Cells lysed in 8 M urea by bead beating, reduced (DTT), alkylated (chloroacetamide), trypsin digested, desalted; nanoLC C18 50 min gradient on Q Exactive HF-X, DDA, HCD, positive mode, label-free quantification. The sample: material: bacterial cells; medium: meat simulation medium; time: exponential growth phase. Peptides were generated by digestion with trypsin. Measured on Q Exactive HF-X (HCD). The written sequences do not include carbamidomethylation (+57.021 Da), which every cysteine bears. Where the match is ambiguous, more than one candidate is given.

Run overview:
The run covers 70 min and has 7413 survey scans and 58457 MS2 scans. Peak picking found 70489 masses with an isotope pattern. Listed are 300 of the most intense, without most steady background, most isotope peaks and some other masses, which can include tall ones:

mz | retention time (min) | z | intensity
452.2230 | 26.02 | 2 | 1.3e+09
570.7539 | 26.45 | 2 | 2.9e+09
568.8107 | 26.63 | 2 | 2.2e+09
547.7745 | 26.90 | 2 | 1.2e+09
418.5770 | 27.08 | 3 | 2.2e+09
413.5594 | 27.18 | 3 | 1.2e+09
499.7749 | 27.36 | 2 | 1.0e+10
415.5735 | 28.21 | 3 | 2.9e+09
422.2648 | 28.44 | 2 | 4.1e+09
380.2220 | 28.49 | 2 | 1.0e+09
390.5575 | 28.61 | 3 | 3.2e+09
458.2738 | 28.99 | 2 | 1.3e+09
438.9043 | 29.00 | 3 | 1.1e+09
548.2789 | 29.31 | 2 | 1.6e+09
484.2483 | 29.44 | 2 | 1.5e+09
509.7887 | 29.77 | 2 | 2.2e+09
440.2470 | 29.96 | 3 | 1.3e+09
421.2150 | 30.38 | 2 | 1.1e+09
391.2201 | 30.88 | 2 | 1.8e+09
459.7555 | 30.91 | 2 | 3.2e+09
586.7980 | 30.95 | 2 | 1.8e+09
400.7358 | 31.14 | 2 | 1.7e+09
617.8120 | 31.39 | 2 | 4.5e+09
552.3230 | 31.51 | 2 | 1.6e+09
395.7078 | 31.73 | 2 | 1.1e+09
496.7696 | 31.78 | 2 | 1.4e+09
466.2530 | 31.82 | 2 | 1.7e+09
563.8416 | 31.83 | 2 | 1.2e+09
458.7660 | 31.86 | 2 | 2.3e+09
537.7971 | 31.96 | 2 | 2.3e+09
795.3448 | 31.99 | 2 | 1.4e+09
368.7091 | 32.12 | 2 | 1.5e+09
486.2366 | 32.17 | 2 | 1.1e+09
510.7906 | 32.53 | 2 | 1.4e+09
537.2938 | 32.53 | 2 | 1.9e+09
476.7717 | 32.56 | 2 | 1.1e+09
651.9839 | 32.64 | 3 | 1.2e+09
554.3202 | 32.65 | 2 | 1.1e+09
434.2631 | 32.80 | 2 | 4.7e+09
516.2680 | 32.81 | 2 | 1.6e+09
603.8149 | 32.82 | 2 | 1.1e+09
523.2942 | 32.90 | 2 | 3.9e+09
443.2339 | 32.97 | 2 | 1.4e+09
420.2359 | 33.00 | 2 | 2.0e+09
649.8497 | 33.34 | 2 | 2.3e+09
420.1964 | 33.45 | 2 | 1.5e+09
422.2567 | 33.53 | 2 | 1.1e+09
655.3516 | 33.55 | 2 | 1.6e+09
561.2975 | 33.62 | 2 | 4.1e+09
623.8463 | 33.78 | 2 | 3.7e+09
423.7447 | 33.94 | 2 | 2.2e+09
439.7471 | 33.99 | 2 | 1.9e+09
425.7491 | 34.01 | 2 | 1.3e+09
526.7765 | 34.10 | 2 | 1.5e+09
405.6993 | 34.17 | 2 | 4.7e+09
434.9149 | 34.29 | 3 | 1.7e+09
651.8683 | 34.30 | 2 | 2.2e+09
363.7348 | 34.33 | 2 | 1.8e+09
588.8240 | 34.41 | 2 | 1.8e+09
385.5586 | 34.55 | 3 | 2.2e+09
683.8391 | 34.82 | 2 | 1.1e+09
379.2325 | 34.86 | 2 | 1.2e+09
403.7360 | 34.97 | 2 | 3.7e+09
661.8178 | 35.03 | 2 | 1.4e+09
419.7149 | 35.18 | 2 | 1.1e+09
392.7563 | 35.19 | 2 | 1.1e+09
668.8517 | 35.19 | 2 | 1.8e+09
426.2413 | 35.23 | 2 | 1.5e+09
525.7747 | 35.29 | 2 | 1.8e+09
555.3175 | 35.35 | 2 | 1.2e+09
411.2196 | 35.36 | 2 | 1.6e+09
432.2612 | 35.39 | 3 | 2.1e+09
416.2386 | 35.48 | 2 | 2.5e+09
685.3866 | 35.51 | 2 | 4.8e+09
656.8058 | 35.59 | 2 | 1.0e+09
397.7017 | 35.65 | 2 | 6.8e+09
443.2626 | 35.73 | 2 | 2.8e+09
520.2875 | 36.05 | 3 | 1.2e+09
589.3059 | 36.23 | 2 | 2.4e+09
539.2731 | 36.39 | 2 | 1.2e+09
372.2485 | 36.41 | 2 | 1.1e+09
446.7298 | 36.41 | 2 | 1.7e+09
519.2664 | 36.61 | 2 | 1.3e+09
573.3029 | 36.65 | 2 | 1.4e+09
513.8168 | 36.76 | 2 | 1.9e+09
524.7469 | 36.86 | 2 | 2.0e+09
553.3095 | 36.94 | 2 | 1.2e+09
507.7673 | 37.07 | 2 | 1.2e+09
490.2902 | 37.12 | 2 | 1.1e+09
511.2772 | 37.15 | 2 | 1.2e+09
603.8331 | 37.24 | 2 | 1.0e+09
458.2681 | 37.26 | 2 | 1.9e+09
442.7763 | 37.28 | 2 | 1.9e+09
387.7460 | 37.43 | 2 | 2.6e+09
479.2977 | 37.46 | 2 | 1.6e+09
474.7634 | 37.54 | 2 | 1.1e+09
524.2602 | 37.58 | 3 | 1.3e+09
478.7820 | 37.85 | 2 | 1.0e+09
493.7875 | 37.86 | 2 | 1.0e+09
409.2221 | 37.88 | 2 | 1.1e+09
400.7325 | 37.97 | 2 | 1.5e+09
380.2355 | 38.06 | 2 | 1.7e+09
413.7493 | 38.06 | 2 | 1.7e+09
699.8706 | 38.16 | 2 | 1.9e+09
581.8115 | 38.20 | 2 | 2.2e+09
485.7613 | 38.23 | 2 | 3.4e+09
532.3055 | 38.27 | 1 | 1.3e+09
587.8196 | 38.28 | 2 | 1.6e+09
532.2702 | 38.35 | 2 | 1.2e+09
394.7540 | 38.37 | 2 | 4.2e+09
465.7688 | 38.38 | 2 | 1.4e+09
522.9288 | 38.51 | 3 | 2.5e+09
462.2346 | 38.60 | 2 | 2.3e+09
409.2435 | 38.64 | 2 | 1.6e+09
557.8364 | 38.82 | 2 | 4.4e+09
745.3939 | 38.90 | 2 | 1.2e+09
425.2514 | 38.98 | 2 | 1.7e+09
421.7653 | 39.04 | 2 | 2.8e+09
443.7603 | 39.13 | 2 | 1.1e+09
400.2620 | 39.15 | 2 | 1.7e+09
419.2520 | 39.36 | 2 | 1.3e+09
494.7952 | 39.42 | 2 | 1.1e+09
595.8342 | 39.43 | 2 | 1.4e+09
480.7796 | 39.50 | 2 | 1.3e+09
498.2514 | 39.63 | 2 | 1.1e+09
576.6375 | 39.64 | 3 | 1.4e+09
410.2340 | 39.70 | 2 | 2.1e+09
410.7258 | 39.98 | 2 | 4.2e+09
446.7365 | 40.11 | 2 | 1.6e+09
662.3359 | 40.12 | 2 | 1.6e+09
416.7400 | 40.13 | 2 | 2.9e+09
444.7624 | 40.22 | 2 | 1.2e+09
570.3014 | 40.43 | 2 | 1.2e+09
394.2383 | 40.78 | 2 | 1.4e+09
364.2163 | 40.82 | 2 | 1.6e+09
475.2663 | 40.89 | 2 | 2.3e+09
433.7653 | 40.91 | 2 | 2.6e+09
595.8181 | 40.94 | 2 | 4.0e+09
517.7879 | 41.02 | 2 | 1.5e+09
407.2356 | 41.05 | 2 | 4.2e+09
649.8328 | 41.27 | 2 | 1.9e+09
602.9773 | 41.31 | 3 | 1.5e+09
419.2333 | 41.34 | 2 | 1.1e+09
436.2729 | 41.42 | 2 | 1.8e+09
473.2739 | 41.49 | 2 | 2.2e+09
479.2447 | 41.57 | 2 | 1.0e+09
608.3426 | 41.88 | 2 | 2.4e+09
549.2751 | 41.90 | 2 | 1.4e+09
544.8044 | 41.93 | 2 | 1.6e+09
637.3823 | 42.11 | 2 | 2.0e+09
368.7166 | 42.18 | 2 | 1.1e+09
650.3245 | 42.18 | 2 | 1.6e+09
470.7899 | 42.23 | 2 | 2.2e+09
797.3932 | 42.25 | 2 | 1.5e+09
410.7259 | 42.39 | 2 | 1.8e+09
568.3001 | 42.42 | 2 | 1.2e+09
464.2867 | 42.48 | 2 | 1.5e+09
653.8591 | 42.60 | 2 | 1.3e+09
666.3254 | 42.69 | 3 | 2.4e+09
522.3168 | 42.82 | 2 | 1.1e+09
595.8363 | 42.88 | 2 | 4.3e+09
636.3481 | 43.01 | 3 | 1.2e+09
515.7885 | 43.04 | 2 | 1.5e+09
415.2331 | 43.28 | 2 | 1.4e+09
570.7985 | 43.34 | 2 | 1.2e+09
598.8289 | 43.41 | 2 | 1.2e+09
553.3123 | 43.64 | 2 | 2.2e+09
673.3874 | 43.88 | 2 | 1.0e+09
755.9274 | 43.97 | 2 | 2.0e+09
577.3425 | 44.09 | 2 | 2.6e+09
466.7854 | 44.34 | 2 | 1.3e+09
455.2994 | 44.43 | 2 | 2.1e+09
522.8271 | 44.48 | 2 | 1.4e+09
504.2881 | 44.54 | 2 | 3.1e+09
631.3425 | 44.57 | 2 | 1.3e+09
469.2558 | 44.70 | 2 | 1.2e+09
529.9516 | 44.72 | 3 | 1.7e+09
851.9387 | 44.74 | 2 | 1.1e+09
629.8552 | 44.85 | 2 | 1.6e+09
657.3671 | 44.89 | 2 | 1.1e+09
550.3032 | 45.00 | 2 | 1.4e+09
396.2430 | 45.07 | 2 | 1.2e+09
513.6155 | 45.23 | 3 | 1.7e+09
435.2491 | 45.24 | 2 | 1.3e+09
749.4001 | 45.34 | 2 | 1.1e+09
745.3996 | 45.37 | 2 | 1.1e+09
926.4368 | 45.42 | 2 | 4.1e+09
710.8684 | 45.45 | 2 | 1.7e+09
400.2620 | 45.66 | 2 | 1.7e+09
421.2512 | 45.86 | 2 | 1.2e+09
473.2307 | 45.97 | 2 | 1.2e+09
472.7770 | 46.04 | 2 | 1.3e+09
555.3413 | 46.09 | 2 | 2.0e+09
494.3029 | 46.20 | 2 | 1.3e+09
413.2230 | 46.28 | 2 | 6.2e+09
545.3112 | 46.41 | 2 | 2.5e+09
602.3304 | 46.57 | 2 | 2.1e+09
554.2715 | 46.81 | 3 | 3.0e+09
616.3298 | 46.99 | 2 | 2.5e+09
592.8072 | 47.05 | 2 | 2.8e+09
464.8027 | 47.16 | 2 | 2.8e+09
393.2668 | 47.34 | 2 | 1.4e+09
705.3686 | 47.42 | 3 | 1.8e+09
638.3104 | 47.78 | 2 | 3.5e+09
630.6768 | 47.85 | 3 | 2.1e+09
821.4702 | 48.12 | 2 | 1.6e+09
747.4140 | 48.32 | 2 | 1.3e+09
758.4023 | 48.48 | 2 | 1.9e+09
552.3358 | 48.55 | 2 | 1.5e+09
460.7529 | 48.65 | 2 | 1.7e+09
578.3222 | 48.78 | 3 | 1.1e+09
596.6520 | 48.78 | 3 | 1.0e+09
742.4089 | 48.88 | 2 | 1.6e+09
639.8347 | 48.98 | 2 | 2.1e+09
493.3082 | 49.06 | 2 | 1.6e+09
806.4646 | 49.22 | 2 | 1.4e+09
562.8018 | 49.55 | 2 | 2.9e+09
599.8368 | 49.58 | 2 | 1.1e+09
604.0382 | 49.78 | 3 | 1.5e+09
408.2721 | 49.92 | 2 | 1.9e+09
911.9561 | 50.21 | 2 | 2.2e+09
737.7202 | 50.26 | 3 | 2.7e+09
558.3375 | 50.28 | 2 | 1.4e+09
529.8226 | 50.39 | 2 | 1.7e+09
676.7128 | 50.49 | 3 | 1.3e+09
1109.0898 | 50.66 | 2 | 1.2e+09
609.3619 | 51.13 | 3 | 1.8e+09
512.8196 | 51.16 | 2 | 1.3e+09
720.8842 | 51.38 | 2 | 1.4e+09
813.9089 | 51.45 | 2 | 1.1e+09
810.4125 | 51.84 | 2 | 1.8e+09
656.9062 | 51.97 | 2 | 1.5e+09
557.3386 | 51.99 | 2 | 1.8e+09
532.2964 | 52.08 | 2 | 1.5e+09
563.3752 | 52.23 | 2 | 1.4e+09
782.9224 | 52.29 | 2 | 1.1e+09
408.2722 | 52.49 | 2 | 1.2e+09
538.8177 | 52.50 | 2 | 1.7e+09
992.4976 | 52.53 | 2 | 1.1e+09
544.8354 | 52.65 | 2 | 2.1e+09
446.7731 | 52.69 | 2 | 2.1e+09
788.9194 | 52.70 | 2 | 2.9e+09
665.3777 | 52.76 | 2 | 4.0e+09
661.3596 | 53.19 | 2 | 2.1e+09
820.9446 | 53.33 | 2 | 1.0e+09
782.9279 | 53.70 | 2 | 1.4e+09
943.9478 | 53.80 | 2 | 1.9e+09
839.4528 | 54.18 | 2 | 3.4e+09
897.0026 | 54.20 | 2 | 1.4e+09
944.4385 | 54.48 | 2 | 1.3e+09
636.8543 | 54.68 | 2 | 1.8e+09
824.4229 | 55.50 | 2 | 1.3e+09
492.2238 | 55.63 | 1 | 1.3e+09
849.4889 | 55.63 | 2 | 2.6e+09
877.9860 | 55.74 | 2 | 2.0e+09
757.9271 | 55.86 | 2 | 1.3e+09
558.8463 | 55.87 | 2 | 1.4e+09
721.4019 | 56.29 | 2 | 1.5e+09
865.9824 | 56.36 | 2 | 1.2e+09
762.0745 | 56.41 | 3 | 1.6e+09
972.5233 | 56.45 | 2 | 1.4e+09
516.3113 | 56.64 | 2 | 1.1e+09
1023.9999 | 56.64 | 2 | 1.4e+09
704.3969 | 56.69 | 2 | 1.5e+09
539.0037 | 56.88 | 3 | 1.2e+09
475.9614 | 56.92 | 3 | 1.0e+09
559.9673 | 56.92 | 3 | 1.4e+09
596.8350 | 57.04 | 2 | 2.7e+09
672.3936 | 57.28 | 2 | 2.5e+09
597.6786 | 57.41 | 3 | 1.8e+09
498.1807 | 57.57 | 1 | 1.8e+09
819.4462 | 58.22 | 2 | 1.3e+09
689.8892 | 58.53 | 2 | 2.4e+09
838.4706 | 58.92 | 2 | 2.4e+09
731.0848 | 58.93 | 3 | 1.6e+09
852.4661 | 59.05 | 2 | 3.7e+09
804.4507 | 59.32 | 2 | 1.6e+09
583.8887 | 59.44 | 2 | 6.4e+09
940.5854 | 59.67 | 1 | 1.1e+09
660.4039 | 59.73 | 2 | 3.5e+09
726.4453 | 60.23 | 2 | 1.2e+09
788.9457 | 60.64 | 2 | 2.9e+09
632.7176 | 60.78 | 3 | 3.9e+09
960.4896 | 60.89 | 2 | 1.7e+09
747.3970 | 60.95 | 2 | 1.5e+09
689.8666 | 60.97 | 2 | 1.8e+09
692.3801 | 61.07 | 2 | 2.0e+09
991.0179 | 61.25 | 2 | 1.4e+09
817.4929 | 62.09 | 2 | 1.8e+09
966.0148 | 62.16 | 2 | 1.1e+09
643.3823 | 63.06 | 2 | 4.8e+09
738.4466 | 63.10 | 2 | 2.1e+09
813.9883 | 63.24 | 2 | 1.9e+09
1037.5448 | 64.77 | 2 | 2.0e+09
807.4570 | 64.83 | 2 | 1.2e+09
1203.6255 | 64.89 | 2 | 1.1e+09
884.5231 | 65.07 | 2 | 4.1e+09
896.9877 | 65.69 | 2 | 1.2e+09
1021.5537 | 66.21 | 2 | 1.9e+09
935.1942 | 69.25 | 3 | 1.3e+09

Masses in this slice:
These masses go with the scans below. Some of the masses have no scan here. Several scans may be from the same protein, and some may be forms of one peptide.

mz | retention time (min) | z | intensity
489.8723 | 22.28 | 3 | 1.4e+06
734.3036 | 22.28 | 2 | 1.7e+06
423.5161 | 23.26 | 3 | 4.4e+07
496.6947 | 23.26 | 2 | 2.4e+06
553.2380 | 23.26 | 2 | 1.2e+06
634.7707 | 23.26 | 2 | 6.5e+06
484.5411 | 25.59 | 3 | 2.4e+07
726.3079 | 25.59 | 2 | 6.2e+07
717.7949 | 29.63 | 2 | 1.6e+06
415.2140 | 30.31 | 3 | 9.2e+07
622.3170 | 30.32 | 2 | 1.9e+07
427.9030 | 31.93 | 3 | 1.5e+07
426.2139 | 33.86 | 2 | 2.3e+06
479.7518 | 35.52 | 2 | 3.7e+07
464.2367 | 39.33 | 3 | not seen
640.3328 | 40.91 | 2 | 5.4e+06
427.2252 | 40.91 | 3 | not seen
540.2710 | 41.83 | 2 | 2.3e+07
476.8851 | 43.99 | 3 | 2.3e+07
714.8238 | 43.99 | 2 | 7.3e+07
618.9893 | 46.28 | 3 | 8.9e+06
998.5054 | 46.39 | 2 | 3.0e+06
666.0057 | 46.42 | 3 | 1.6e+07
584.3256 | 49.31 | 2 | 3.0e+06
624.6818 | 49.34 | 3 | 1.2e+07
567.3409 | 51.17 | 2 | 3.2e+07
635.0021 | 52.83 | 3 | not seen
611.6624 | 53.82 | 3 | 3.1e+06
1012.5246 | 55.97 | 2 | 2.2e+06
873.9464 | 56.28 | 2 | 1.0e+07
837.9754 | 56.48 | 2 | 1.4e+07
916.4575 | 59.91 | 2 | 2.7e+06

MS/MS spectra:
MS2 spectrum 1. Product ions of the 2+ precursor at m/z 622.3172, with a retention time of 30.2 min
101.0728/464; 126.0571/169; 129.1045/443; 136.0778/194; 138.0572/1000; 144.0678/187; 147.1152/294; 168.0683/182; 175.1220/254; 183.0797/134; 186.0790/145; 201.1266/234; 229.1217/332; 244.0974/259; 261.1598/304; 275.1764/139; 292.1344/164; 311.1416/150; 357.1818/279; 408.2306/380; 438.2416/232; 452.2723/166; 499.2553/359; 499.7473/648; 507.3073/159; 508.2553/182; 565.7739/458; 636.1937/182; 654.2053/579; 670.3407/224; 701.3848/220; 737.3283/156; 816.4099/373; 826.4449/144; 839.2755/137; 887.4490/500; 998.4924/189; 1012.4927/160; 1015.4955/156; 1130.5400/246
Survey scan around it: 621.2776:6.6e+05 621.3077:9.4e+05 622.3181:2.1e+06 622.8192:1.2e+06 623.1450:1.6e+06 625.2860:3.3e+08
Peak assignments: 101.0728 = Q immonium; 129.1045 = y1-H2O; 147.1152 = y1; 201.1266 = a2; 229.1217 = b2; 244.0974 = DQ internal; 261.1598 = y2; 357.1818 = b3; 408.2306 = y3; 499.2553 = y9-H2O 2+; 499.7473 = y9-NH3 2+; 508.2553 = y9 2+; 565.7739 = y10 2+; 701.3848 = y6; 737.3283 = b7; 816.4099 = y7; 887.4490 = y8; 998.4924 = y9-NH3; 1130.5400 = y10
Best hit: IDQADGHVFNK
Confidence in the match: secure
Other possibilities: none
From: tRNA uridine(34) hydroxylase (ybfQ, A0A1D2JTH6)

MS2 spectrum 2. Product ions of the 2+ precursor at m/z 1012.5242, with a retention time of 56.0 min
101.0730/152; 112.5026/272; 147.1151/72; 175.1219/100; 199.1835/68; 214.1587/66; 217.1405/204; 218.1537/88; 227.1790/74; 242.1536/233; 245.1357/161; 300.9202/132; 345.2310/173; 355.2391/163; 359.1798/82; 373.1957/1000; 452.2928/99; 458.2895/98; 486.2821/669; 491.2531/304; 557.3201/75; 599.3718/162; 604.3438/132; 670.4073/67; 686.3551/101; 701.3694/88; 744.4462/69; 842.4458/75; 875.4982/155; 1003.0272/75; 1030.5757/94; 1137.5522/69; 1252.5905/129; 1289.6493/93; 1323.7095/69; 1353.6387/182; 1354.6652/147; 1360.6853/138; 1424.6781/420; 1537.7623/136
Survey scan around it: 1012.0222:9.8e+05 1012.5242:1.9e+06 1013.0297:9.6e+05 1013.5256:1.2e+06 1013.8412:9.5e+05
Peak assignments: 101.0730 = Q immonium; 147.1151 = y1; 199.1835 = LI-CO internal; 214.1587 = IQ-CO internal; 217.1405 = a2; 218.1537 = y2; 227.1790 = LI internal; 242.1536 = IQ internal; 245.1357 = b2; 355.2391 = IQL internal; 373.1957 = b3; 458.2895 = a4; 486.2821 = b4; 491.2531 = y5; 599.3718 = b5; 604.3438 = y6; 670.4073 = b6; 875.4982 = y9; 1137.5522 = y11; 1252.5905 = y12; 1289.6493 = y13-CH4SO; 1353.6387 = y13; 1360.6853 = y14-CH4SO; 1424.6781 = y14; 1537.7623 = y15
Best hit: MIQLIATDM(+15.99)DGTLLGSEAK as its M+1 isotope
Confidence in the match: secure
Other possibilities: none
From: Cof-type HAD-IIB family hydrolase (CNY62_03875, A0A1D2L2V6)

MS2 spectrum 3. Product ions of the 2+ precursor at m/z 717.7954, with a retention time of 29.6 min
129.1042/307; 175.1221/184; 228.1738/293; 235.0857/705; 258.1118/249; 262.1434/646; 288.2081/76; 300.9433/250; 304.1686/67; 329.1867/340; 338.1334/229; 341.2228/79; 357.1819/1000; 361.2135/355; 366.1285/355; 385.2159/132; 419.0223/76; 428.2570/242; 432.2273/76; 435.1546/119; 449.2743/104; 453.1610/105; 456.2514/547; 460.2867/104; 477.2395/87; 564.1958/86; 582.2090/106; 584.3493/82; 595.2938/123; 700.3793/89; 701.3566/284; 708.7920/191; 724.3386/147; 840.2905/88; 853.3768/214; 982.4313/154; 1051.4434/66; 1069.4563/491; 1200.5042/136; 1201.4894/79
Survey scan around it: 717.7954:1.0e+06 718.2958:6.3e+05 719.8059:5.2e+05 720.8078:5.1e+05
Peak assignments: 175.1221 = y1; 235.0857 = b2; 304.1686 = y2; 338.1334 = a3; 366.1285 = b3; 432.2273 = y3; 435.1546 = b4-H2O; 453.1610 = b4; 564.1958 = b5-H2O; 582.2090 = b5; 595.2938 = y4; 708.7920 = precursor-H2O 2+; 724.3386 = y5; 840.2905 = b7; 853.3768 = y6; 982.4313 = y7; 1051.4434 = y8-H2O; 1069.4563 = y8; 1200.5042 = y9
Best hit: HN(-17.03)MSEEEYQER
Confidence in the match: favoured
Other possibilities: none
From: tRNA uridine(34) hydroxylase (ybfQ, A0A1D2JTH6), if the peptide is right

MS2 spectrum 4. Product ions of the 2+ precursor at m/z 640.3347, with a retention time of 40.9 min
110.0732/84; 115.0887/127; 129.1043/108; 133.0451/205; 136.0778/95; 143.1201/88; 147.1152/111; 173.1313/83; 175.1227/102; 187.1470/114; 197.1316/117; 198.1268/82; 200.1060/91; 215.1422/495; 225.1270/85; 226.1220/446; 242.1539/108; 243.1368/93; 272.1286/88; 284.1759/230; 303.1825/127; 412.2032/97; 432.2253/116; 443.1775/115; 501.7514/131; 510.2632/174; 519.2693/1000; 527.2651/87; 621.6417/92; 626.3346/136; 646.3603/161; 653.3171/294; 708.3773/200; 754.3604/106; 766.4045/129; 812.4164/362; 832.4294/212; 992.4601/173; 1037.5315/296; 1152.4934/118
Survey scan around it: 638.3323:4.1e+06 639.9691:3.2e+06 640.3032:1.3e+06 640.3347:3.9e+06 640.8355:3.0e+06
Peak assignments: 110.0732 = H immonium; 129.1043 = y1-H2O; 147.1152 = y1; 198.1268 = PQ-CO internal; 215.1422 = a2; 225.1270 = b2-H2O; 226.1220 = PQ internal; 243.1368 = b2; 284.1759 = y2; 412.2032 = PQW internal; 510.2632 = y8-H2O 2+; 519.2693 = y8 2+; 527.2651 = y4; 626.3346 = y5; 754.3604 = PQWVQD internal; 812.4164 = y6; 1037.5315 = y8
Best hit: ELPQWVQDHK
Confidence in the match: secure
Other possibilities: none
From: tRNA uridine(34) hydroxylase (ybfQ, A0A1D2JTH6)
Probably co-isolated: HGM(+15.99)TPIICCGETLEQR/3 at m/z 639.97, with 175.1227 = y1; 303.1825 = y2; 432.2253 = y3; 443.1775 = b4; 646.3603 = y5; 653.3171 = b6; 766.4045 = b7; 832.4294 = y7; 992.4601 = y8; 1152.4934 = y9

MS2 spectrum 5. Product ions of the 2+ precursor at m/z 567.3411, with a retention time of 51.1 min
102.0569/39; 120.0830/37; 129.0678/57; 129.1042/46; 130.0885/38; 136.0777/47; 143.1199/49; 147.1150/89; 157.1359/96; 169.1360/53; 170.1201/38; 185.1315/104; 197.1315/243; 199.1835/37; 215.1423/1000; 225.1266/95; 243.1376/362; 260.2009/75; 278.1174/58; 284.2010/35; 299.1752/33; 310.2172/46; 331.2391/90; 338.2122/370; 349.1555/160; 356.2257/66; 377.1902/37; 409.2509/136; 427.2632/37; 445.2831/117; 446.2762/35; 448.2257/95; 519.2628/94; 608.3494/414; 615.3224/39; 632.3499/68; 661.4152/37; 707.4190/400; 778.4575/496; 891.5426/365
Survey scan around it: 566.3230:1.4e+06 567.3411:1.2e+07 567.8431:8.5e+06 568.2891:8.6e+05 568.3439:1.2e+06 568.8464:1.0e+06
Peak assignments: 102.0569 = a1; 129.1042 = y1-H2O; 130.0885 = y1-NH3; 136.0777 = Y immonium; 147.1150 = y1; 157.1359 = LA-CO internal; 185.1315 = LA internal; 215.1423 = a2; 225.1266 = b2-H2O; 243.1376 = b2; 260.2009 = y2; 278.1174 = YN internal; 284.2010 = LAV internal; 299.1752 = NAI internal; 331.2391 = y3; 338.2122 = b3-H2O; 349.1555 = YNA internal; 356.2257 = b3; 377.1902 = VYN internal; 409.2509 = b4-H2O; 427.2632 = b4; 445.2831 = y4; 446.2762 = y8 2+; 448.2257 = AVYN internal; 608.3494 = y5; 707.4190 = y6; 778.4575 = y7; 891.5426 = y8
Best hit: EILAVYNAIK
Confidence in the match: secure
Other possibilities: none
From: Cof-type HAD-IIB family hydrolase (CNY62_03875, A0A1D2L2V6)

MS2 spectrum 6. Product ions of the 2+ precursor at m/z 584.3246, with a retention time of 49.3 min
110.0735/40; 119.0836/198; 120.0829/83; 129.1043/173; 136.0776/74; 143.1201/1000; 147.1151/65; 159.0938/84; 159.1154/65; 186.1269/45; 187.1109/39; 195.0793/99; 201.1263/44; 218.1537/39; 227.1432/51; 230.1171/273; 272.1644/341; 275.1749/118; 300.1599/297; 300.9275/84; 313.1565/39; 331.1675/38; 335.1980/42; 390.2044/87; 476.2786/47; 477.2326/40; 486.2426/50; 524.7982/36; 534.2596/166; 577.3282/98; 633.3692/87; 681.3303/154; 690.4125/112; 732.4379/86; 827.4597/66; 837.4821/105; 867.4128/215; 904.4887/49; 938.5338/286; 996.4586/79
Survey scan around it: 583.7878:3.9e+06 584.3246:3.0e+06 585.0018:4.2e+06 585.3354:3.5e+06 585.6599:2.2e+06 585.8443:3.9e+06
Peak assignments: 120.0829 = F immonium; 129.1043 = y1-H2O; 147.1151 = y1; 230.1171 = b2; 313.1565 = b3-H2O; 331.1675 = b3; 476.2786 = y4; 524.7982 = y9-H2O 2+; 577.3282 = y5; 690.4125 = y6; 837.4821 = y7; 938.5338 = y8
Best hit: TQTFLTSLEK
Confidence in the match: secure
Other possibilities: none
From: Sigma-70 family RNA polymerase sigma factor (CNY62_02510, A0A1D2K9C3)

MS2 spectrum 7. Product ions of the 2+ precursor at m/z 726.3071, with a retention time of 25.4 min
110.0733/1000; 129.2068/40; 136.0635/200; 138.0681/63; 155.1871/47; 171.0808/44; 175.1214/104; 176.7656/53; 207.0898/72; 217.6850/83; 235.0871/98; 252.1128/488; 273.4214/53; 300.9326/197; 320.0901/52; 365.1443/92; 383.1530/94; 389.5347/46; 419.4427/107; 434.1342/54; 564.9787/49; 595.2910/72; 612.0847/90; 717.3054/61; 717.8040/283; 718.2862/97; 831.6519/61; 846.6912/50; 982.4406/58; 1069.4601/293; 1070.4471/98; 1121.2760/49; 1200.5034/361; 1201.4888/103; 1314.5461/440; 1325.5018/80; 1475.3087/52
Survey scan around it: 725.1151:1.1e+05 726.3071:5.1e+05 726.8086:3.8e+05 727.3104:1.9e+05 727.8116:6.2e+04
Peak assignments: 110.0733 = H immonium; 175.1214 = y1; 235.0871 = b2-NH3; 252.1128 = b2; 365.1443 = b3-H2O; 383.1530 = b3; 595.2910 = y4; 717.3054 = precursor-H2O 2+; 1069.4601 = y8; 1200.5034 = y9; 1314.5461 = y10
Best hit: HNMSEEEYQER
Confidence in the match: secure
Other possibilities: none
From: tRNA uridine(34) hydroxylase (ybfQ, A0A1D2JTH6)

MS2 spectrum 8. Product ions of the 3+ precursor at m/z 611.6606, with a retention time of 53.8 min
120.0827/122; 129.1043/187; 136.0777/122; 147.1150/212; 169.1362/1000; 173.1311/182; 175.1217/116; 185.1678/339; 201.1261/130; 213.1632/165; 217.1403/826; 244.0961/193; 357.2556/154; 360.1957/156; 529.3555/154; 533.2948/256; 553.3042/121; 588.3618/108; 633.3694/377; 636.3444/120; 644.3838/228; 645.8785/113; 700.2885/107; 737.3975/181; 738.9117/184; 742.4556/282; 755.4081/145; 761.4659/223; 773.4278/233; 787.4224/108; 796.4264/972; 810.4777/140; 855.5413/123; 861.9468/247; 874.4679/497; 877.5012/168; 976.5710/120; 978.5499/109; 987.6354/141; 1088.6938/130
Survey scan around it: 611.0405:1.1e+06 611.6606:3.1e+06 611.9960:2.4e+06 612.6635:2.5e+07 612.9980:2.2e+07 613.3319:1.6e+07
Peak assignments: none
Best hit: no confident match

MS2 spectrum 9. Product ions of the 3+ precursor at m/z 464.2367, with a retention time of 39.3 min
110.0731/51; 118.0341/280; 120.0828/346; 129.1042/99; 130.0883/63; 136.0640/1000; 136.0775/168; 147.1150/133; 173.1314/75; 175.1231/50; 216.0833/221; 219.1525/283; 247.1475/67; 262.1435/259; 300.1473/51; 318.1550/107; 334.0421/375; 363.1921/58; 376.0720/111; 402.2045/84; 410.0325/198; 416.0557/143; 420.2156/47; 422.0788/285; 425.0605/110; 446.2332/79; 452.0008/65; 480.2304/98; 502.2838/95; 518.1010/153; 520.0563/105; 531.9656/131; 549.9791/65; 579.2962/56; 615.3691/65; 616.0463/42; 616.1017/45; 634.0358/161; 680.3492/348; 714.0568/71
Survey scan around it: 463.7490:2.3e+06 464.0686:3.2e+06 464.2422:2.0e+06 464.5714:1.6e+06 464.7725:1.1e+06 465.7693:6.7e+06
Peak assignments: none
Best hit: no reliable match

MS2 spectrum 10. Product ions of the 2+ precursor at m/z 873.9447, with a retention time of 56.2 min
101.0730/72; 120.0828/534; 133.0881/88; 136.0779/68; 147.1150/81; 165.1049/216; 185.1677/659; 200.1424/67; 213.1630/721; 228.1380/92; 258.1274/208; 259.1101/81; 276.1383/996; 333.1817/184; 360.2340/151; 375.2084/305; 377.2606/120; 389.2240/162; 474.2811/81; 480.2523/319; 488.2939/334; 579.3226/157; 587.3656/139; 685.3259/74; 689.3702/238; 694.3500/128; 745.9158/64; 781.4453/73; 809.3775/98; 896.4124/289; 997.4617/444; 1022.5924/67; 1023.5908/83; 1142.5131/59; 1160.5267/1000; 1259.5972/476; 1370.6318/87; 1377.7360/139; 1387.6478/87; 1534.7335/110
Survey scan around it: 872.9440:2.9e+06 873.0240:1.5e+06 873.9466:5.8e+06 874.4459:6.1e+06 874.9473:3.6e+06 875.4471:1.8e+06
Peak assignments: 101.0730 = Q immonium; 120.0828 = F immonium; 136.0779 = Y immonium; 147.1150 = y1; 185.1677 = a2; 200.1424 = QV-CO internal; 213.1630 = b2; 228.1380 = QV internal; 276.1383 = FQ internal; 333.1817 = y3; 360.2340 = b3; 375.2084 = FQV internal; 389.2240 = IFQ internal; 480.2523 = y4; 488.2939 = b4; 579.3226 = y5; 587.3656 = b5; 685.3259 = y12-H2O 2+; 694.3500 = y6; 809.3775 = y7; 896.4124 = y8; 997.4617 = y9; 1142.5131 = y10-H2O; 1160.5267 = y10; 1259.5972 = y11; 1370.6318 = y12-NH3; 1387.6478 = y12; 1534.7335 = y13
Best hit: VIFQVYTSDDVFGEK
Confidence in the match: secure
Other possibilities: none
From: Cof-type HAD-IIB family hydrolase (CNY62_03875, A0A1D2L2V6)

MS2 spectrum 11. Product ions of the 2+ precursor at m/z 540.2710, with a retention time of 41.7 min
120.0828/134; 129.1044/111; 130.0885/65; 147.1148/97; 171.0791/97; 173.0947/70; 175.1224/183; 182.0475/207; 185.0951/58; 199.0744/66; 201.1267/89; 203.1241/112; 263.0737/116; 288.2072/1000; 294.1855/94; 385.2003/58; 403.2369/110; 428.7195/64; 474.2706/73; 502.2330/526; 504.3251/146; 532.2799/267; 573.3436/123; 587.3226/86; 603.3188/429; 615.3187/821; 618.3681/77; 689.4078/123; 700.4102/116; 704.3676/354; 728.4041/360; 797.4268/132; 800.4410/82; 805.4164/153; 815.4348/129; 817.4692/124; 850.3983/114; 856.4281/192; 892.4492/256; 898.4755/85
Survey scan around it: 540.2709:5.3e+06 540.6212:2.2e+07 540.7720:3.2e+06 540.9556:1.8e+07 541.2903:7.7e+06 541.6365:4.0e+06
Peak assignments: 120.0828 = F immonium; 129.1044 = y1-H2O; 130.0885 = y1-NH3; 147.1148 = y1; 199.0744 = b2-CH4SO; 263.0737 = b2; 294.1855 = y2; 504.3251 = y4; 618.3681 = y5; 689.4078 = y6; 800.4410 = y7-NH3; 817.4692 = y7
Best hit: DM(+15.99)QANPLFK
Confidence in the match: probable
Other possibilities: none
From: tRNA uridine(34) hydroxylase (ybfQ, A0A1D2JTH6)

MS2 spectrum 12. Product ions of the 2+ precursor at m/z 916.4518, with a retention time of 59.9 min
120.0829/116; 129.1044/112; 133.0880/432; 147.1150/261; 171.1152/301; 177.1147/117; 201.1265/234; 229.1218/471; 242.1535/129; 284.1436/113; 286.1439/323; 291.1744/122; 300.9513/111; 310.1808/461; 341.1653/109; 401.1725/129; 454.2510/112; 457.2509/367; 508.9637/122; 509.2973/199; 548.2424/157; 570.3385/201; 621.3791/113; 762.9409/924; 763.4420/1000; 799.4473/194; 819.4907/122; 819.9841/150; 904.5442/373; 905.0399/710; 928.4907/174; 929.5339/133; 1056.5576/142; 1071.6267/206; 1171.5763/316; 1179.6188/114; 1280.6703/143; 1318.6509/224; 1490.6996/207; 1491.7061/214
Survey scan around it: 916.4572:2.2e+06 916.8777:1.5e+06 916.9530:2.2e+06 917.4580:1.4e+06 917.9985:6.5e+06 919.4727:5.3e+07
Peak assignments: 120.0829 = F immonium; 129.1044 = y1-H2O; 147.1150 = y1; 201.1265 = a2; 229.1218 = b2; 286.1439 = DLG internal; 310.1808 = y2; 401.1725 = DLGD internal; 457.2509 = y3; 570.3385 = y4; 799.4473 = y6; 928.4907 = y7; 1056.5576 = y8; 1171.5763 = y9; 1318.6509 = y10; 1490.6996 = y12; 1491.7061 = y12 M+1
Best hit: LDLGDFDQETQLFYK
Confidence in the match: secure
Other possibilities: none
From: Phospholipase A2-like central domain-containing protein (BTBSAS_310003, A0A2X0RXP2)

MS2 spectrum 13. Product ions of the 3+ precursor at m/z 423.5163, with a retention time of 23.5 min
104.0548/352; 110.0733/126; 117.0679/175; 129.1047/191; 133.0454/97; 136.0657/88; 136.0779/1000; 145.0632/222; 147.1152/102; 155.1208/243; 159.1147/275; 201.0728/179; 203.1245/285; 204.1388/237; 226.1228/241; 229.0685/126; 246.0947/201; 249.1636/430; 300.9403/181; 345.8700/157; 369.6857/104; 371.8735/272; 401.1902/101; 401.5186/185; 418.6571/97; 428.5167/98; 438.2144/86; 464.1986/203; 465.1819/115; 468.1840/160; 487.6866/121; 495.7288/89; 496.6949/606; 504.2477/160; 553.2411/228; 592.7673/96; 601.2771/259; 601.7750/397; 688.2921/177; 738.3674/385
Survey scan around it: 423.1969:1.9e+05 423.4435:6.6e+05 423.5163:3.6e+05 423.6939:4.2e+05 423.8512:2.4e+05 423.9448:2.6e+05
Peak assignments: 110.0733 = H immonium; 136.0779 = Y immonium; 249.1636 = a2; 464.1986 = y3; 468.1840 = y7 2+; 487.6866 = y8-H2O 2+; 496.6949 = y8 2+; 688.2921 = y5
Best hit: YLGSCSHECR
Confidence in the match: probable
Other possibilities: none
From: tRNA uridine(34) hydroxylase (ybfQ, A0A1D2JTH6)

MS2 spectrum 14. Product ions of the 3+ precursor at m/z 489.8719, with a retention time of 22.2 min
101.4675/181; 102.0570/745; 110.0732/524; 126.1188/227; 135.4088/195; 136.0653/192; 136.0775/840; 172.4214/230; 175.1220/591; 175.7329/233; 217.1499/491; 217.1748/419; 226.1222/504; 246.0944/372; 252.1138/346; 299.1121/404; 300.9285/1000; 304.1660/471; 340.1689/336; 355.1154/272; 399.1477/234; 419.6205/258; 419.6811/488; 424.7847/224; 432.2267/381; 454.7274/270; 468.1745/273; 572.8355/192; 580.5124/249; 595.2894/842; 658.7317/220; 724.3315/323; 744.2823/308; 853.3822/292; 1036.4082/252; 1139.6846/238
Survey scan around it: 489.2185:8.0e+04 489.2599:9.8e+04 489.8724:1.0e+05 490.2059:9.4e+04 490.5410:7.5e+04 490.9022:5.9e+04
Compared with scan 7, this peptide measures about 15.99 Da heavier. The peaks in common include scan 7's b2, y1 and y4. Shifted by that mass: scan 7's b3 to 399.1477.
Peak assignments: 102.0570 = E immonium; 110.0732 = H immonium; 136.0775 = Y immonium; 175.1220 = y1; 252.1138 = b2; 299.1121 = b5-H2O 2+; 304.1660 = y2; 399.1477 = b3; 432.2267 = y3; 468.1745 = b4-H2O; 595.2894 = y4; 724.3315 = y5; 744.2823 = b6; 853.3822 = y6
Best hit: HNM(+15.99)SEEEYQER
Confidence in the match: secure
Other possibilities: none
From: tRNA uridine(34) hydroxylase (ybfQ, A0A1D2JTH6)

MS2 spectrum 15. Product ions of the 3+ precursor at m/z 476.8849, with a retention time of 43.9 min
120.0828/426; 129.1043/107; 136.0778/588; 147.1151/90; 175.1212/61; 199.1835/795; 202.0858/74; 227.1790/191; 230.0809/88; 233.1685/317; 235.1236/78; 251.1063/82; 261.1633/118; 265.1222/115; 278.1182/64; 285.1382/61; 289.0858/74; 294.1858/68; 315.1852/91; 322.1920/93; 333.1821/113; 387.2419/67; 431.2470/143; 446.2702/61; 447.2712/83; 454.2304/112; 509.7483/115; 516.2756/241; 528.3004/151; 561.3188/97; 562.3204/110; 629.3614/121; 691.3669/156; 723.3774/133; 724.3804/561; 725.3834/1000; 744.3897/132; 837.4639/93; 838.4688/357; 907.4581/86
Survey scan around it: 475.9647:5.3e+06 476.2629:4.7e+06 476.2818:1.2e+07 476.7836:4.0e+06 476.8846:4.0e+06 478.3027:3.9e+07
Peak assignments: 120.0828 = F immonium; 136.0778 = Y immonium; 175.1212 = y1; 202.0858 = a2; 230.0809 = b2; 315.1852 = y5 2+; 322.1920 = y2; 454.2304 = y7 2+; 509.7483 = y8-H2O 2+; 516.2756 = y4; 629.3614 = y5; 744.3897 = y6; 907.4581 = y7
Best hit: NDYEYDLGHFR
Confidence in the match: secure
Other possibilities: none
From: tRNA uridine(34) hydroxylase (ybfQ, A0A1D2JTH6)

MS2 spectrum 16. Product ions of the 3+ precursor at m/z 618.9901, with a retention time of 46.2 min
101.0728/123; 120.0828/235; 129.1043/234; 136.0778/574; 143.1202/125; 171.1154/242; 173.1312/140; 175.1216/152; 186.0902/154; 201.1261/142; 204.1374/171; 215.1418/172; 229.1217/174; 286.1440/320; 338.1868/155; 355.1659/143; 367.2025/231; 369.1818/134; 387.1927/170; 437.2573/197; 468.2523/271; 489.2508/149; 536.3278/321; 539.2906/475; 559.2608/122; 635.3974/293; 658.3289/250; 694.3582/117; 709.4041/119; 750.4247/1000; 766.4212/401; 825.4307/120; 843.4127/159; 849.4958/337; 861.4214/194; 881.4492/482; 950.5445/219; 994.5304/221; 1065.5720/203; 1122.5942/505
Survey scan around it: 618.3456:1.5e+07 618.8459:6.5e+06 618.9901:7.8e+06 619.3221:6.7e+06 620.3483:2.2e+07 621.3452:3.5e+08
Peak assignments: 101.0728 = Q immonium; 120.0828 = F immonium; 129.1043 = y1-H2O; 136.0778 = Y immonium; 186.0902 = GQ internal; 201.1261 = LD-CO internal; 204.1374 = y2; 229.1217 = LD internal; 367.2025 = y3; 468.2523 = y4; 539.2906 = y5; 559.2608 = b5-H2O; 658.3289 = b6-H2O; 694.3582 = b14 2+; 709.4041 = y7; 766.4212 = y8; 843.4127 = b8-H2O; 861.4214 = b8; 881.4492 = y9; 994.5304 = y10; 1122.5942 = y11
Best hit: EGFKDVGQLDGGIATYGK
Confidence in the match: probable
Other possibilities: none
From: tRNA uridine(34) hydroxylase (ybfQ, A0A1D2JTH6)
Probably co-isolated: IGDTVDVVVYR/2 at m/z 618.34, with 171.1154 = b2; 175.1216 = y1; 286.1440 = b3; 338.1868 = y2; 387.1927 = b4; 437.2573 = y3; 536.3278 = y4; 635.3974 = y5; 750.4247 = y6; 849.4958 = y7; 950.5445 = y8; 1065.5720 = y9

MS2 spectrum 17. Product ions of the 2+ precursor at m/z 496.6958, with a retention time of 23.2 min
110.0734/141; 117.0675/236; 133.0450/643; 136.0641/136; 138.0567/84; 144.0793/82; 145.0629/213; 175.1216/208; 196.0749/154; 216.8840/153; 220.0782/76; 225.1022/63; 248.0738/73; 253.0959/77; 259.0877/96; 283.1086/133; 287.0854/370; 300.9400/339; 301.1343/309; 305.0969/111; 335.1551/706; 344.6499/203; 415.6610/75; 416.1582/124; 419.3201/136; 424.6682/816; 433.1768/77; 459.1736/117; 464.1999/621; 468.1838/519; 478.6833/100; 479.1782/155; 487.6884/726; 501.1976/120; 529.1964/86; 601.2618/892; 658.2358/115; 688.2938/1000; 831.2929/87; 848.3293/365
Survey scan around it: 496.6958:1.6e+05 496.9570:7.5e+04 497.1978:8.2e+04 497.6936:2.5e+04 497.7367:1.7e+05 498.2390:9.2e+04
Relative to scan 13, this peptide measures about 276.15 Da lighter. The two peak together, so the shorter may have broken off the longer in the ion source. The peaks in common include scan 13's y3, y5 and y7 2+.
Peak assignments: 110.0734 = H immonium; 117.0675 = a2; 133.0450 = C(cam) immonium; 145.0629 = b2; 175.1216 = y1; 220.0782 = SC-CO internal; 225.1022 = SH internal; 248.0738 = SC internal; 287.0854 = b3-H2O; 301.1343 = y4 2+; 305.0969 = b3; 335.1551 = y2; 344.6499 = y5 2+; 415.6610 = y6-H2O 2+; 416.1582 = y6-NH3 2+; 424.6682 = y6 2+; 464.1999 = y3; 468.1838 = y7 2+; 487.6884 = precursor-H2O 2+; 501.1976 = a5; 529.1964 = b5; 601.2618 = y4; 658.2358 = b6; 688.2938 = y5; 831.2929 = y6-NH3; 848.3293 = y6
Best hit: GSCSHECR
Confidence in the match: secure
Other possibilities: none
From: tRNA uridine(34) hydroxylase (ybfQ, A0A1D2JTH6)

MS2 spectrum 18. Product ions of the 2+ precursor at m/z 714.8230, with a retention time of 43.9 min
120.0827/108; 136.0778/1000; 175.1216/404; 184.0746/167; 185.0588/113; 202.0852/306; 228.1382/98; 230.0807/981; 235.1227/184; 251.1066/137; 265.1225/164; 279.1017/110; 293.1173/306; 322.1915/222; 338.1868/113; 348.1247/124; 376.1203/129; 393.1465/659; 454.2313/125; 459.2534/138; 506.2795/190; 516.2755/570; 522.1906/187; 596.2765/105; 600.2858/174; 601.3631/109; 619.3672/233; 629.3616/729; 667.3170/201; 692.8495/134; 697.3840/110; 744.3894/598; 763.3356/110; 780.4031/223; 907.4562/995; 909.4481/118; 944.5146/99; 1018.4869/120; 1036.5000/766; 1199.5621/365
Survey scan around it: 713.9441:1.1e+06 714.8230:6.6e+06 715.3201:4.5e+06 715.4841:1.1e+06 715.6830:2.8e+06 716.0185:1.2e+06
The same neutral mass as scan 15, at another charge and at about the same time. The peaks in common include that scan's b2, y1, y2, y4, y5, y6, y7 and y7 2+.
Peak assignments: 120.0827 = F immonium; 136.0778 = Y immonium; 175.1216 = y1; 202.0852 = a2; 230.0807 = b2; 251.1066 = DY-CO internal; 265.1225 = YE-CO internal; 279.1017 = DY internal; 293.1173 = YE internal; 322.1915 = y2; 376.1203 = b3-NH3; 393.1465 = b3; 454.2313 = y7 2+; 459.2534 = y3; 516.2755 = y4; 522.1906 = b4; 600.2858 = y9 2+; 629.3616 = y5; 744.3894 = y6; 907.4562 = y7; 1018.4869 = y8-H2O; 1036.5000 = y8; 1199.5621 = y9
Best hit: NDYEYDLGHFR
Confidence in the match: secure
Other possibilities: none
From: tRNA uridine(34) hydroxylase (ybfQ, A0A1D2JTH6)

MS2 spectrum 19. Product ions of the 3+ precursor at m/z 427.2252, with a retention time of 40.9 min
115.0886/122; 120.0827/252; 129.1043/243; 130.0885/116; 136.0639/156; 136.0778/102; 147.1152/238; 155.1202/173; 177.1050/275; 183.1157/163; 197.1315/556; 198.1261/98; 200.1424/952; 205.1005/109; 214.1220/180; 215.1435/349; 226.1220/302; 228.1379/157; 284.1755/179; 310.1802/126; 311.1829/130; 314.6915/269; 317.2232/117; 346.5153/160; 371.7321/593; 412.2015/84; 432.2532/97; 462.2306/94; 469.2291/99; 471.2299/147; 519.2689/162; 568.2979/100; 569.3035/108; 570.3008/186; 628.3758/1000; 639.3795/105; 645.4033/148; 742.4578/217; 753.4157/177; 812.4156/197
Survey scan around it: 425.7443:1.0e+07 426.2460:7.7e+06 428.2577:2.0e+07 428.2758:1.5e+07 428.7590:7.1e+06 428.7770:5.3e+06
Same neutral mass as scan 4, in a different charge state and at about the same time. Recurring here: scan 4's y1, y2, y6 and y8 2+.
Peak assignments: 130.0885 = y1-NH3; 147.1152 = y1; 284.1755 = y2; 462.2306 = y7-NH3 2+; 519.2689 = y8 2+; 812.4156 = y6
Best hit: ELPQWVQDHK
Confidence in the match: probable
Other possibilities: none
From: tRNA uridine(34) hydroxylase (ybfQ, A0A1D2JTH6)

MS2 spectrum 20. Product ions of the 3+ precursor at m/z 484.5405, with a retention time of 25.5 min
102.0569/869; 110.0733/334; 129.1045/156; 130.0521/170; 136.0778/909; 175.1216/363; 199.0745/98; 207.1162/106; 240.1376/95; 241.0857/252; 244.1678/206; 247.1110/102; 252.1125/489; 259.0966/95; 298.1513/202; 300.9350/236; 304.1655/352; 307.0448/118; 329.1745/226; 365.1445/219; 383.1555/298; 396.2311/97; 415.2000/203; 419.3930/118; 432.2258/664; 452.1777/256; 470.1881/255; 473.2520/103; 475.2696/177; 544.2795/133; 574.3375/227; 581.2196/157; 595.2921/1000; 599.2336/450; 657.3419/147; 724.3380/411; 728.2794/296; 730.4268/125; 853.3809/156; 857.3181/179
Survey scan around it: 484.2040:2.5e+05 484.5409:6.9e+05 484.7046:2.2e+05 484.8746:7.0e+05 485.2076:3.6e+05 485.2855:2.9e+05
The same neutral mass as scan 7, in a different charge state and at about the same time. The peaks in common include scan 7's b2, b3, y1 and y4.
Peak assignments: 102.0569 = E immonium; 110.0733 = H immonium; 136.0778 = Y immonium; 175.1216 = y1; 241.0857 = EE-H2O internal; 252.1125 = b2; 259.0966 = EE internal; 298.1513 = y4 2+; 304.1655 = y2; 365.1445 = b3-H2O; 383.1555 = b3; 415.2000 = y3-NH3; 432.2258 = y3; 452.1777 = b4-H2O; 470.1881 = b4; 581.2196 = b5-H2O; 595.2921 = y4; 599.2336 = b5; 724.3380 = y5; 728.2794 = b6; 853.3809 = y6; 857.3181 = b7
Best hit: HNMSEEEYQER
Confidence in the match: secure
Other possibilities: none
From: tRNA uridine(34) hydroxylase (ybfQ, A0A1D2JTH6)

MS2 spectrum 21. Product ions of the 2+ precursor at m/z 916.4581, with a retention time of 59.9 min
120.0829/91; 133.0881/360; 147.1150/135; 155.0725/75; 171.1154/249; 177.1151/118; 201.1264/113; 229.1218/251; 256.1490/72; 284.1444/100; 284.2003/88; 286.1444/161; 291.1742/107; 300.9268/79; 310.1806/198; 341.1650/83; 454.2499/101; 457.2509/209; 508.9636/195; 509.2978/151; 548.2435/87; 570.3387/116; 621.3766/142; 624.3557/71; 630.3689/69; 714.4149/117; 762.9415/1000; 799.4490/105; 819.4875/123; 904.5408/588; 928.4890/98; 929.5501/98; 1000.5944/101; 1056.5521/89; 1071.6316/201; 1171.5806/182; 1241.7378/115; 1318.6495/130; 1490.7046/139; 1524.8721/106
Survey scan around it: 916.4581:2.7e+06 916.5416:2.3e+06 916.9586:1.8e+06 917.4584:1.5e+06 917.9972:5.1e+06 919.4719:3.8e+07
The same precursor as scan 12 and at about the same time. Recurring here: scan 12's y3, y4, y6, y7, y8, y9, y10 and y12.
Peak assignments: 120.0829 = F immonium; 147.1150 = y1; 201.1264 = a2; 229.1218 = b2; 286.1444 = DLG internal; 310.1806 = y2; 457.2509 = y3; 570.3387 = y4; 799.4490 = y6; 928.4890 = y7; 1056.5521 = y8; 1171.5806 = y9; 1318.6495 = y10; 1490.7046 = y12
Best hit: LDLGDFDQETQLFYK
Confidence in the match: secure
Other possibilities: none
From: Phospholipase A2-like central domain-containing protein (BTBSAS_310003, A0A2X0RXP2)

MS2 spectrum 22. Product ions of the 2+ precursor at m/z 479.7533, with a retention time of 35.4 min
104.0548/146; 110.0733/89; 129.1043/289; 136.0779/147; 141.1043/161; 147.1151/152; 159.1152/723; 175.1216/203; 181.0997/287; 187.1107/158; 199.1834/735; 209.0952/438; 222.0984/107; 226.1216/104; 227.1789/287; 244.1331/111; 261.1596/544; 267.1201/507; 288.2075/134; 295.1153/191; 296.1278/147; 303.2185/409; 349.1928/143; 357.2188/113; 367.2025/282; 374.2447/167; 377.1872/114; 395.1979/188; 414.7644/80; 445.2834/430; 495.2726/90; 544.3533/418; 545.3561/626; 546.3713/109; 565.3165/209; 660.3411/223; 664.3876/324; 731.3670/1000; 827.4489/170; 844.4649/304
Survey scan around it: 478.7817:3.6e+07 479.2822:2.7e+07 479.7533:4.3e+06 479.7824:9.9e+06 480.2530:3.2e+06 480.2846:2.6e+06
Peak assignments: 104.0548 = M immonium; 136.0779 = Y immonium; 175.1216 = y1; 267.1201 = a2; 295.1153 = b2; 303.2185 = y2; 565.3165 = y4; 664.3876 = y5; 827.4489 = y6
Best hit: MYVFDKR
Confidence in the match: secure
Other possibilities: none
From: tRNA uridine(34) hydroxylase (ybfQ, A0A1D2JTH6)

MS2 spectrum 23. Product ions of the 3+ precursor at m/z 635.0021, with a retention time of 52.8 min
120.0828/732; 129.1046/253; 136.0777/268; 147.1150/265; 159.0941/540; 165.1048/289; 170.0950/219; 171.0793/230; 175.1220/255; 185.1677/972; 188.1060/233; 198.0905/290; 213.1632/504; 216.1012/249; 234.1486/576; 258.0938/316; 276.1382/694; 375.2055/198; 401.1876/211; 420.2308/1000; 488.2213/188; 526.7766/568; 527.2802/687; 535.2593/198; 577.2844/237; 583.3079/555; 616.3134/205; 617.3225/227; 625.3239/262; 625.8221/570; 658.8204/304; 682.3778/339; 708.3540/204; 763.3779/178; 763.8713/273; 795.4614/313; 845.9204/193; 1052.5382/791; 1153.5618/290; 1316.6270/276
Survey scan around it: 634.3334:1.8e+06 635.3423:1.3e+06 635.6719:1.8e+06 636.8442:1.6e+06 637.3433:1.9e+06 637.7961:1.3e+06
Relative to scan 10, the neutral mass is about 156.11 Da heavier. Recurring here: scan 10's b2. Moved by the same mass: scan 10's y9 to 1153.5618 (y10 here), y10 to 1316.6270 (y11 here).
Peak assignments: 120.0828 = F immonium; 136.0777 = Y immonium; 175.1220 = y1; 185.1677 = a2; 213.1632 = b2; 375.2055 = FQV internal; 577.2844 = y10 2+; 658.8204 = y11 2+; 708.3540 = y12 2+; 763.3779 = y13-H2O 2+; 763.8713 = y13-NH3 2+; 845.9204 = y14 2+; 1153.5618 = y10; 1316.6270 = y11
Best hit: VIFQVYTSDDVFGEKR
Confidence in the match: probable
Other possibilities: none
From: Cof-type HAD-IIB family hydrolase (CNY62_03875, A0A1D2L2V6)

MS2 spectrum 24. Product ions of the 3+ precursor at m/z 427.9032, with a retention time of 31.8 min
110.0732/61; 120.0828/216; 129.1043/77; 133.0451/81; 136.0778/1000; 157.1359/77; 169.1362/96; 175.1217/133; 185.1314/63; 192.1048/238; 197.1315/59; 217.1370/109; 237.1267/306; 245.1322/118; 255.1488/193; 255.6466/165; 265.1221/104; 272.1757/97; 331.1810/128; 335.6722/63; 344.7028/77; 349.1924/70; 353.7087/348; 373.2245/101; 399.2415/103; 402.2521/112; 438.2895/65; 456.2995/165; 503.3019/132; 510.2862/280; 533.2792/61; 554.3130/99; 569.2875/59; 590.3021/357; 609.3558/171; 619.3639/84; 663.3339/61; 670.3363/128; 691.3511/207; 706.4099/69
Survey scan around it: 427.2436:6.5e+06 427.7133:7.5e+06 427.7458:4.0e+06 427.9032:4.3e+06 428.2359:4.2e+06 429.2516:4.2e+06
Peak assignments: 120.0828 = b2-NH3 2+; 133.0451 = C(cam) immonium; 136.0778 = Y immonium; 175.1217 = y1; 402.2521 = y4; 438.2895 = b4-H2O; 456.2995 = b4; 503.3019 = y5; 619.3639 = b5; 663.3339 = y6
Best hit: RVVTYCTGGIR
Confidence in the match: secure
Other possibilities: none
From: tRNA uridine(34) hydroxylase (ybfQ, A0A1D2JTH6)

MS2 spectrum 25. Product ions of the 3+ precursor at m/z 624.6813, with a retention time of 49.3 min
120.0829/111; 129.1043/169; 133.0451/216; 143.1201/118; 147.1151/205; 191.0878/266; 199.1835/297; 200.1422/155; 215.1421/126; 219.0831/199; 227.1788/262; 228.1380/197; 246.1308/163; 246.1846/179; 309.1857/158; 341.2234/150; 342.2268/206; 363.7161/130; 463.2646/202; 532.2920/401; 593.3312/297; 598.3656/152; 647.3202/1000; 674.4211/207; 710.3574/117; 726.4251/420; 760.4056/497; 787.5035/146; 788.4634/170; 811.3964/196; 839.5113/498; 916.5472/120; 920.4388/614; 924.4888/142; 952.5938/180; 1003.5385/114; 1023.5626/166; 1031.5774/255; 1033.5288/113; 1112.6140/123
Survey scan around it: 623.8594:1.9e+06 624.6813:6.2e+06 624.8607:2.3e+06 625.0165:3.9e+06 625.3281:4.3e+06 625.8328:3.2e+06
Peak assignments: 133.0451 = C(cam) immonium; 199.1835 = II-CO internal; 200.1422 = NI-CO internal; 227.1788 = II internal; 228.1380 = NI internal; 363.7161 = b6 2+; 532.2920 = y5; 598.3656 = b5; 647.3202 = y6; 726.4251 = b6; 760.4056 = y7; 839.5113 = b7; 920.4388 = y8; 952.5938 = b8; 1033.5288 = y9
Best hit: KLENIQIICLN(+0.98)GAQTR
Confidence in the match: probable
Other possibilities: none
From: Cof-type HAD-IIB family hydrolase (CNY62_03875, A0A1D2L2V6)

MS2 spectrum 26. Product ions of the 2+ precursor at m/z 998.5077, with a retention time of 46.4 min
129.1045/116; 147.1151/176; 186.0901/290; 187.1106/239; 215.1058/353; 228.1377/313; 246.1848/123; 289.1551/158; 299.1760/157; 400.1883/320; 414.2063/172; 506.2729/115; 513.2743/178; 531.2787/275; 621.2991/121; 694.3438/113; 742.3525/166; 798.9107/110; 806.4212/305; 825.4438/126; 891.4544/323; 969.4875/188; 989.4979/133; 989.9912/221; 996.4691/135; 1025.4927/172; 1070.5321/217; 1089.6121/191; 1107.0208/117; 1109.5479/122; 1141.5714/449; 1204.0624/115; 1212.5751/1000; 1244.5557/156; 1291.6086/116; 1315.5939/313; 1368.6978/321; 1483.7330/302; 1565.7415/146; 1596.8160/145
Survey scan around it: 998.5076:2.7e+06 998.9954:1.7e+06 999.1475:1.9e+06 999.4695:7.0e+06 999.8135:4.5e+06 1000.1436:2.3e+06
Peak assignments: 129.1045 = y1-H2O; 147.1151 = y1; 186.0901 = GQ internal; 187.1106 = a2; 215.1058 = b2; 228.1377 = GGI internal; 246.1848 = y2; 299.1760 = GQL internal; 400.1883 = b4; 414.2063 = GQLD internal; 506.2729 = y4; 513.2743 = b5; 621.2991 = y5; 742.3525 = b8; 798.9107 = y15 2+; 806.4212 = y7; 891.4544 = y17 2+; 969.4875 = y8; 989.4979 = precursor-H2O 2+; 989.9912 = precursor-NH3 2+; 1070.5321 = y9; 1141.5714 = y10; 1368.6978 = y13; 1483.7330 = y14; 1596.8160 = y15
Best hit: DVGQLDGGIATYGKDEMVK
Confidence in the match: secure
Other possibilities: none
From: tRNA uridine(34) hydroxylase (ybfQ, A0A1D2JTH6)

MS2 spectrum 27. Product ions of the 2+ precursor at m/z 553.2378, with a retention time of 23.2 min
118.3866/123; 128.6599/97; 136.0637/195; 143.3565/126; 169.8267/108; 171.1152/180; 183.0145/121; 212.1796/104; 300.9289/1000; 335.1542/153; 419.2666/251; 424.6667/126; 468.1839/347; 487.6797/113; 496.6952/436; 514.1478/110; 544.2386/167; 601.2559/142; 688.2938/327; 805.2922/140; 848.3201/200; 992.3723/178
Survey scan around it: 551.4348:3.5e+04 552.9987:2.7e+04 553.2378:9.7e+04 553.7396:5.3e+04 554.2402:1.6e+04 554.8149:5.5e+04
Compared with scan 17, the neutral mass is about 113.08 Da heavier. The two peak together, so the shorter may have broken off the longer in the ion source. The peaks in common include scan 17's y2, y4, y5, y6, y6 2+ and y7 2+.
Peak assignments: 171.1152 = b2; 335.1542 = y2; 424.6667 = y6 2+; 468.1839 = y7 2+; 496.6952 = y8 2+; 601.2559 = y4; 688.2938 = y5; 848.3201 = y6; 992.3723 = y8
Best hit: LGSCSHECR
Confidence in the match: secure
Other possibilities: none
From: tRNA uridine(34) hydroxylase (ybfQ, A0A1D2JTH6)

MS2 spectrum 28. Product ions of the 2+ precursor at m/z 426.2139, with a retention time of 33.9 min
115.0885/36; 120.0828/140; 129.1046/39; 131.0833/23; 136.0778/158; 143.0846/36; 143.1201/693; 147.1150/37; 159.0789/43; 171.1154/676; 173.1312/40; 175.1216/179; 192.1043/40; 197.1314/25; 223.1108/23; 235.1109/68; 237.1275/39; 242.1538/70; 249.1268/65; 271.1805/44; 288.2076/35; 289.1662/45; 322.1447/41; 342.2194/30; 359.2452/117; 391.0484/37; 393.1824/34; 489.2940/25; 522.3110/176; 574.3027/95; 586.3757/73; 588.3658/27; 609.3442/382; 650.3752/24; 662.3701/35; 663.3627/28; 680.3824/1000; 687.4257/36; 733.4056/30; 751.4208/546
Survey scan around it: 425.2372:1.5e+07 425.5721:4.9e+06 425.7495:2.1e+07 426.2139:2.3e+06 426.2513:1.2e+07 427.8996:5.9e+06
Peak assignments: 120.0828 = F immonium; 175.1216 = y1; 249.1268 = a2; 289.1662 = y2; 574.3027 = y5
Best hit: FEGDLNR as its M+1 isotope
Confidence in the match: outside chance
Other possibilities: none

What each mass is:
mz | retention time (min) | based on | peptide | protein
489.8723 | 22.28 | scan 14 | HNM(+15.99)SEEEYQER | ybfQ
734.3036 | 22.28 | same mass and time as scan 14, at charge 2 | HNM(+15.99)SEEEYQER | ybfQ
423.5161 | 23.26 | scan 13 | YLGSCSHECR | ybfQ
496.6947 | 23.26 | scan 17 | GSCSHECR | ybfQ
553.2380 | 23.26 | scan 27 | LGSCSHECR | ybfQ
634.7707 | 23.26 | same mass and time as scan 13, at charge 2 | YLGSCSHECR | ybfQ
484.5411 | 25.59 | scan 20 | HNMSEEEYQER | ybfQ
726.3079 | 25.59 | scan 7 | HNMSEEEYQER | ybfQ
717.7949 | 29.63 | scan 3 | HN(-17.03)MSEEEYQER (uncertain) | ybfQ, if the peptide is right
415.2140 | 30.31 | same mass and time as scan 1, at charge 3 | IDQADGHVFNK | ybfQ
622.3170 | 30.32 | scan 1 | IDQADGHVFNK | ybfQ
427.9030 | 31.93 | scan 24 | RVVTYCTGGIR | ybfQ
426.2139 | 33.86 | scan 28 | FEGDLNR as its M+1 isotope (only a guess) | -
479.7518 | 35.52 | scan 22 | MYVFDKR | ybfQ
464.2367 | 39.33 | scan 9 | unlabelled | -
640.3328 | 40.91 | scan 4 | ELPQWVQDHK | ybfQ
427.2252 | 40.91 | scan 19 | ELPQWVQDHK | ybfQ
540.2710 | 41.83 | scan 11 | DM(+15.99)QANPLFK | ybfQ
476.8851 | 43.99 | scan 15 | NDYEYDLGHFR | ybfQ
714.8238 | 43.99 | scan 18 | NDYEYDLGHFR | ybfQ
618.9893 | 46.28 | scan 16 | EGFKDVGQLDGGIATYGK | ybfQ
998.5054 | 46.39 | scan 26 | DVGQLDGGIATYGKDEMVK | ybfQ
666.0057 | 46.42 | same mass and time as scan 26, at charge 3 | DVGQLDGGIATYGKDEMVK | ybfQ
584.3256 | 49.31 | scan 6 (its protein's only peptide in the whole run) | TQTFLTSLEK | Sigma-70 family RNA polymerase sigma factor (A0A1D2K9C3) (rests on one peptide)
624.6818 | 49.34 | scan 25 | KLENIQIICLN(+0.98)GAQTR | Cof-type HAD-IIB family hydrolase (A0A1D2L2V6)
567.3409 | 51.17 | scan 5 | EILAVYNAIK | Cof-type HAD-IIB family hydrolase (A0A1D2L2V6)
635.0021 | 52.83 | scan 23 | VIFQVYTSDDVFGEKR | Cof-type HAD-IIB family hydrolase (A0A1D2L2V6)
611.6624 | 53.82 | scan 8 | unlabelled | -
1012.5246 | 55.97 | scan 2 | MIQLIATDM(+15.99)DGTLLGSEAK as its M+1 isotope | Cof-type HAD-IIB family hydrolase (A0A1D2L2V6)
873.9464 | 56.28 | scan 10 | VIFQVYTSDDVFGEK | Cof-type HAD-IIB family hydrolase (A0A1D2L2V6)
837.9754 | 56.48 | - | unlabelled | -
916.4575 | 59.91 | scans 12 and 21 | LDLGDFDQETQLFYK | Phospholipase A2-like central domain-containing protein (A0A2X0RXP2)

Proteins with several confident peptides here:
- Scans 1, 4, 7, 11, 13, 14, 15, 16, 17, 18, 19, 20, 22, 24, 26 and 27: 12 peptides of tRNA uridine(34) hydroxylase (ybfQ, A0A1D2JTH6). These scans cover residues 66-74, 80-90, 139-149, 161-170, 177-187, 198-220, 228-234, 282-291 and 302-312 of its 320 residues. Scan 3 may belong here too.
- Scans 2, 5, 10, 23 and 25: 5 peptides of Cof-type HAD-IIB family hydrolase (CNY62_03875, A0A1D2L2V6). These scans cover residues 1-19, 57-72, 88-97 and 101-116 of its 290 residues.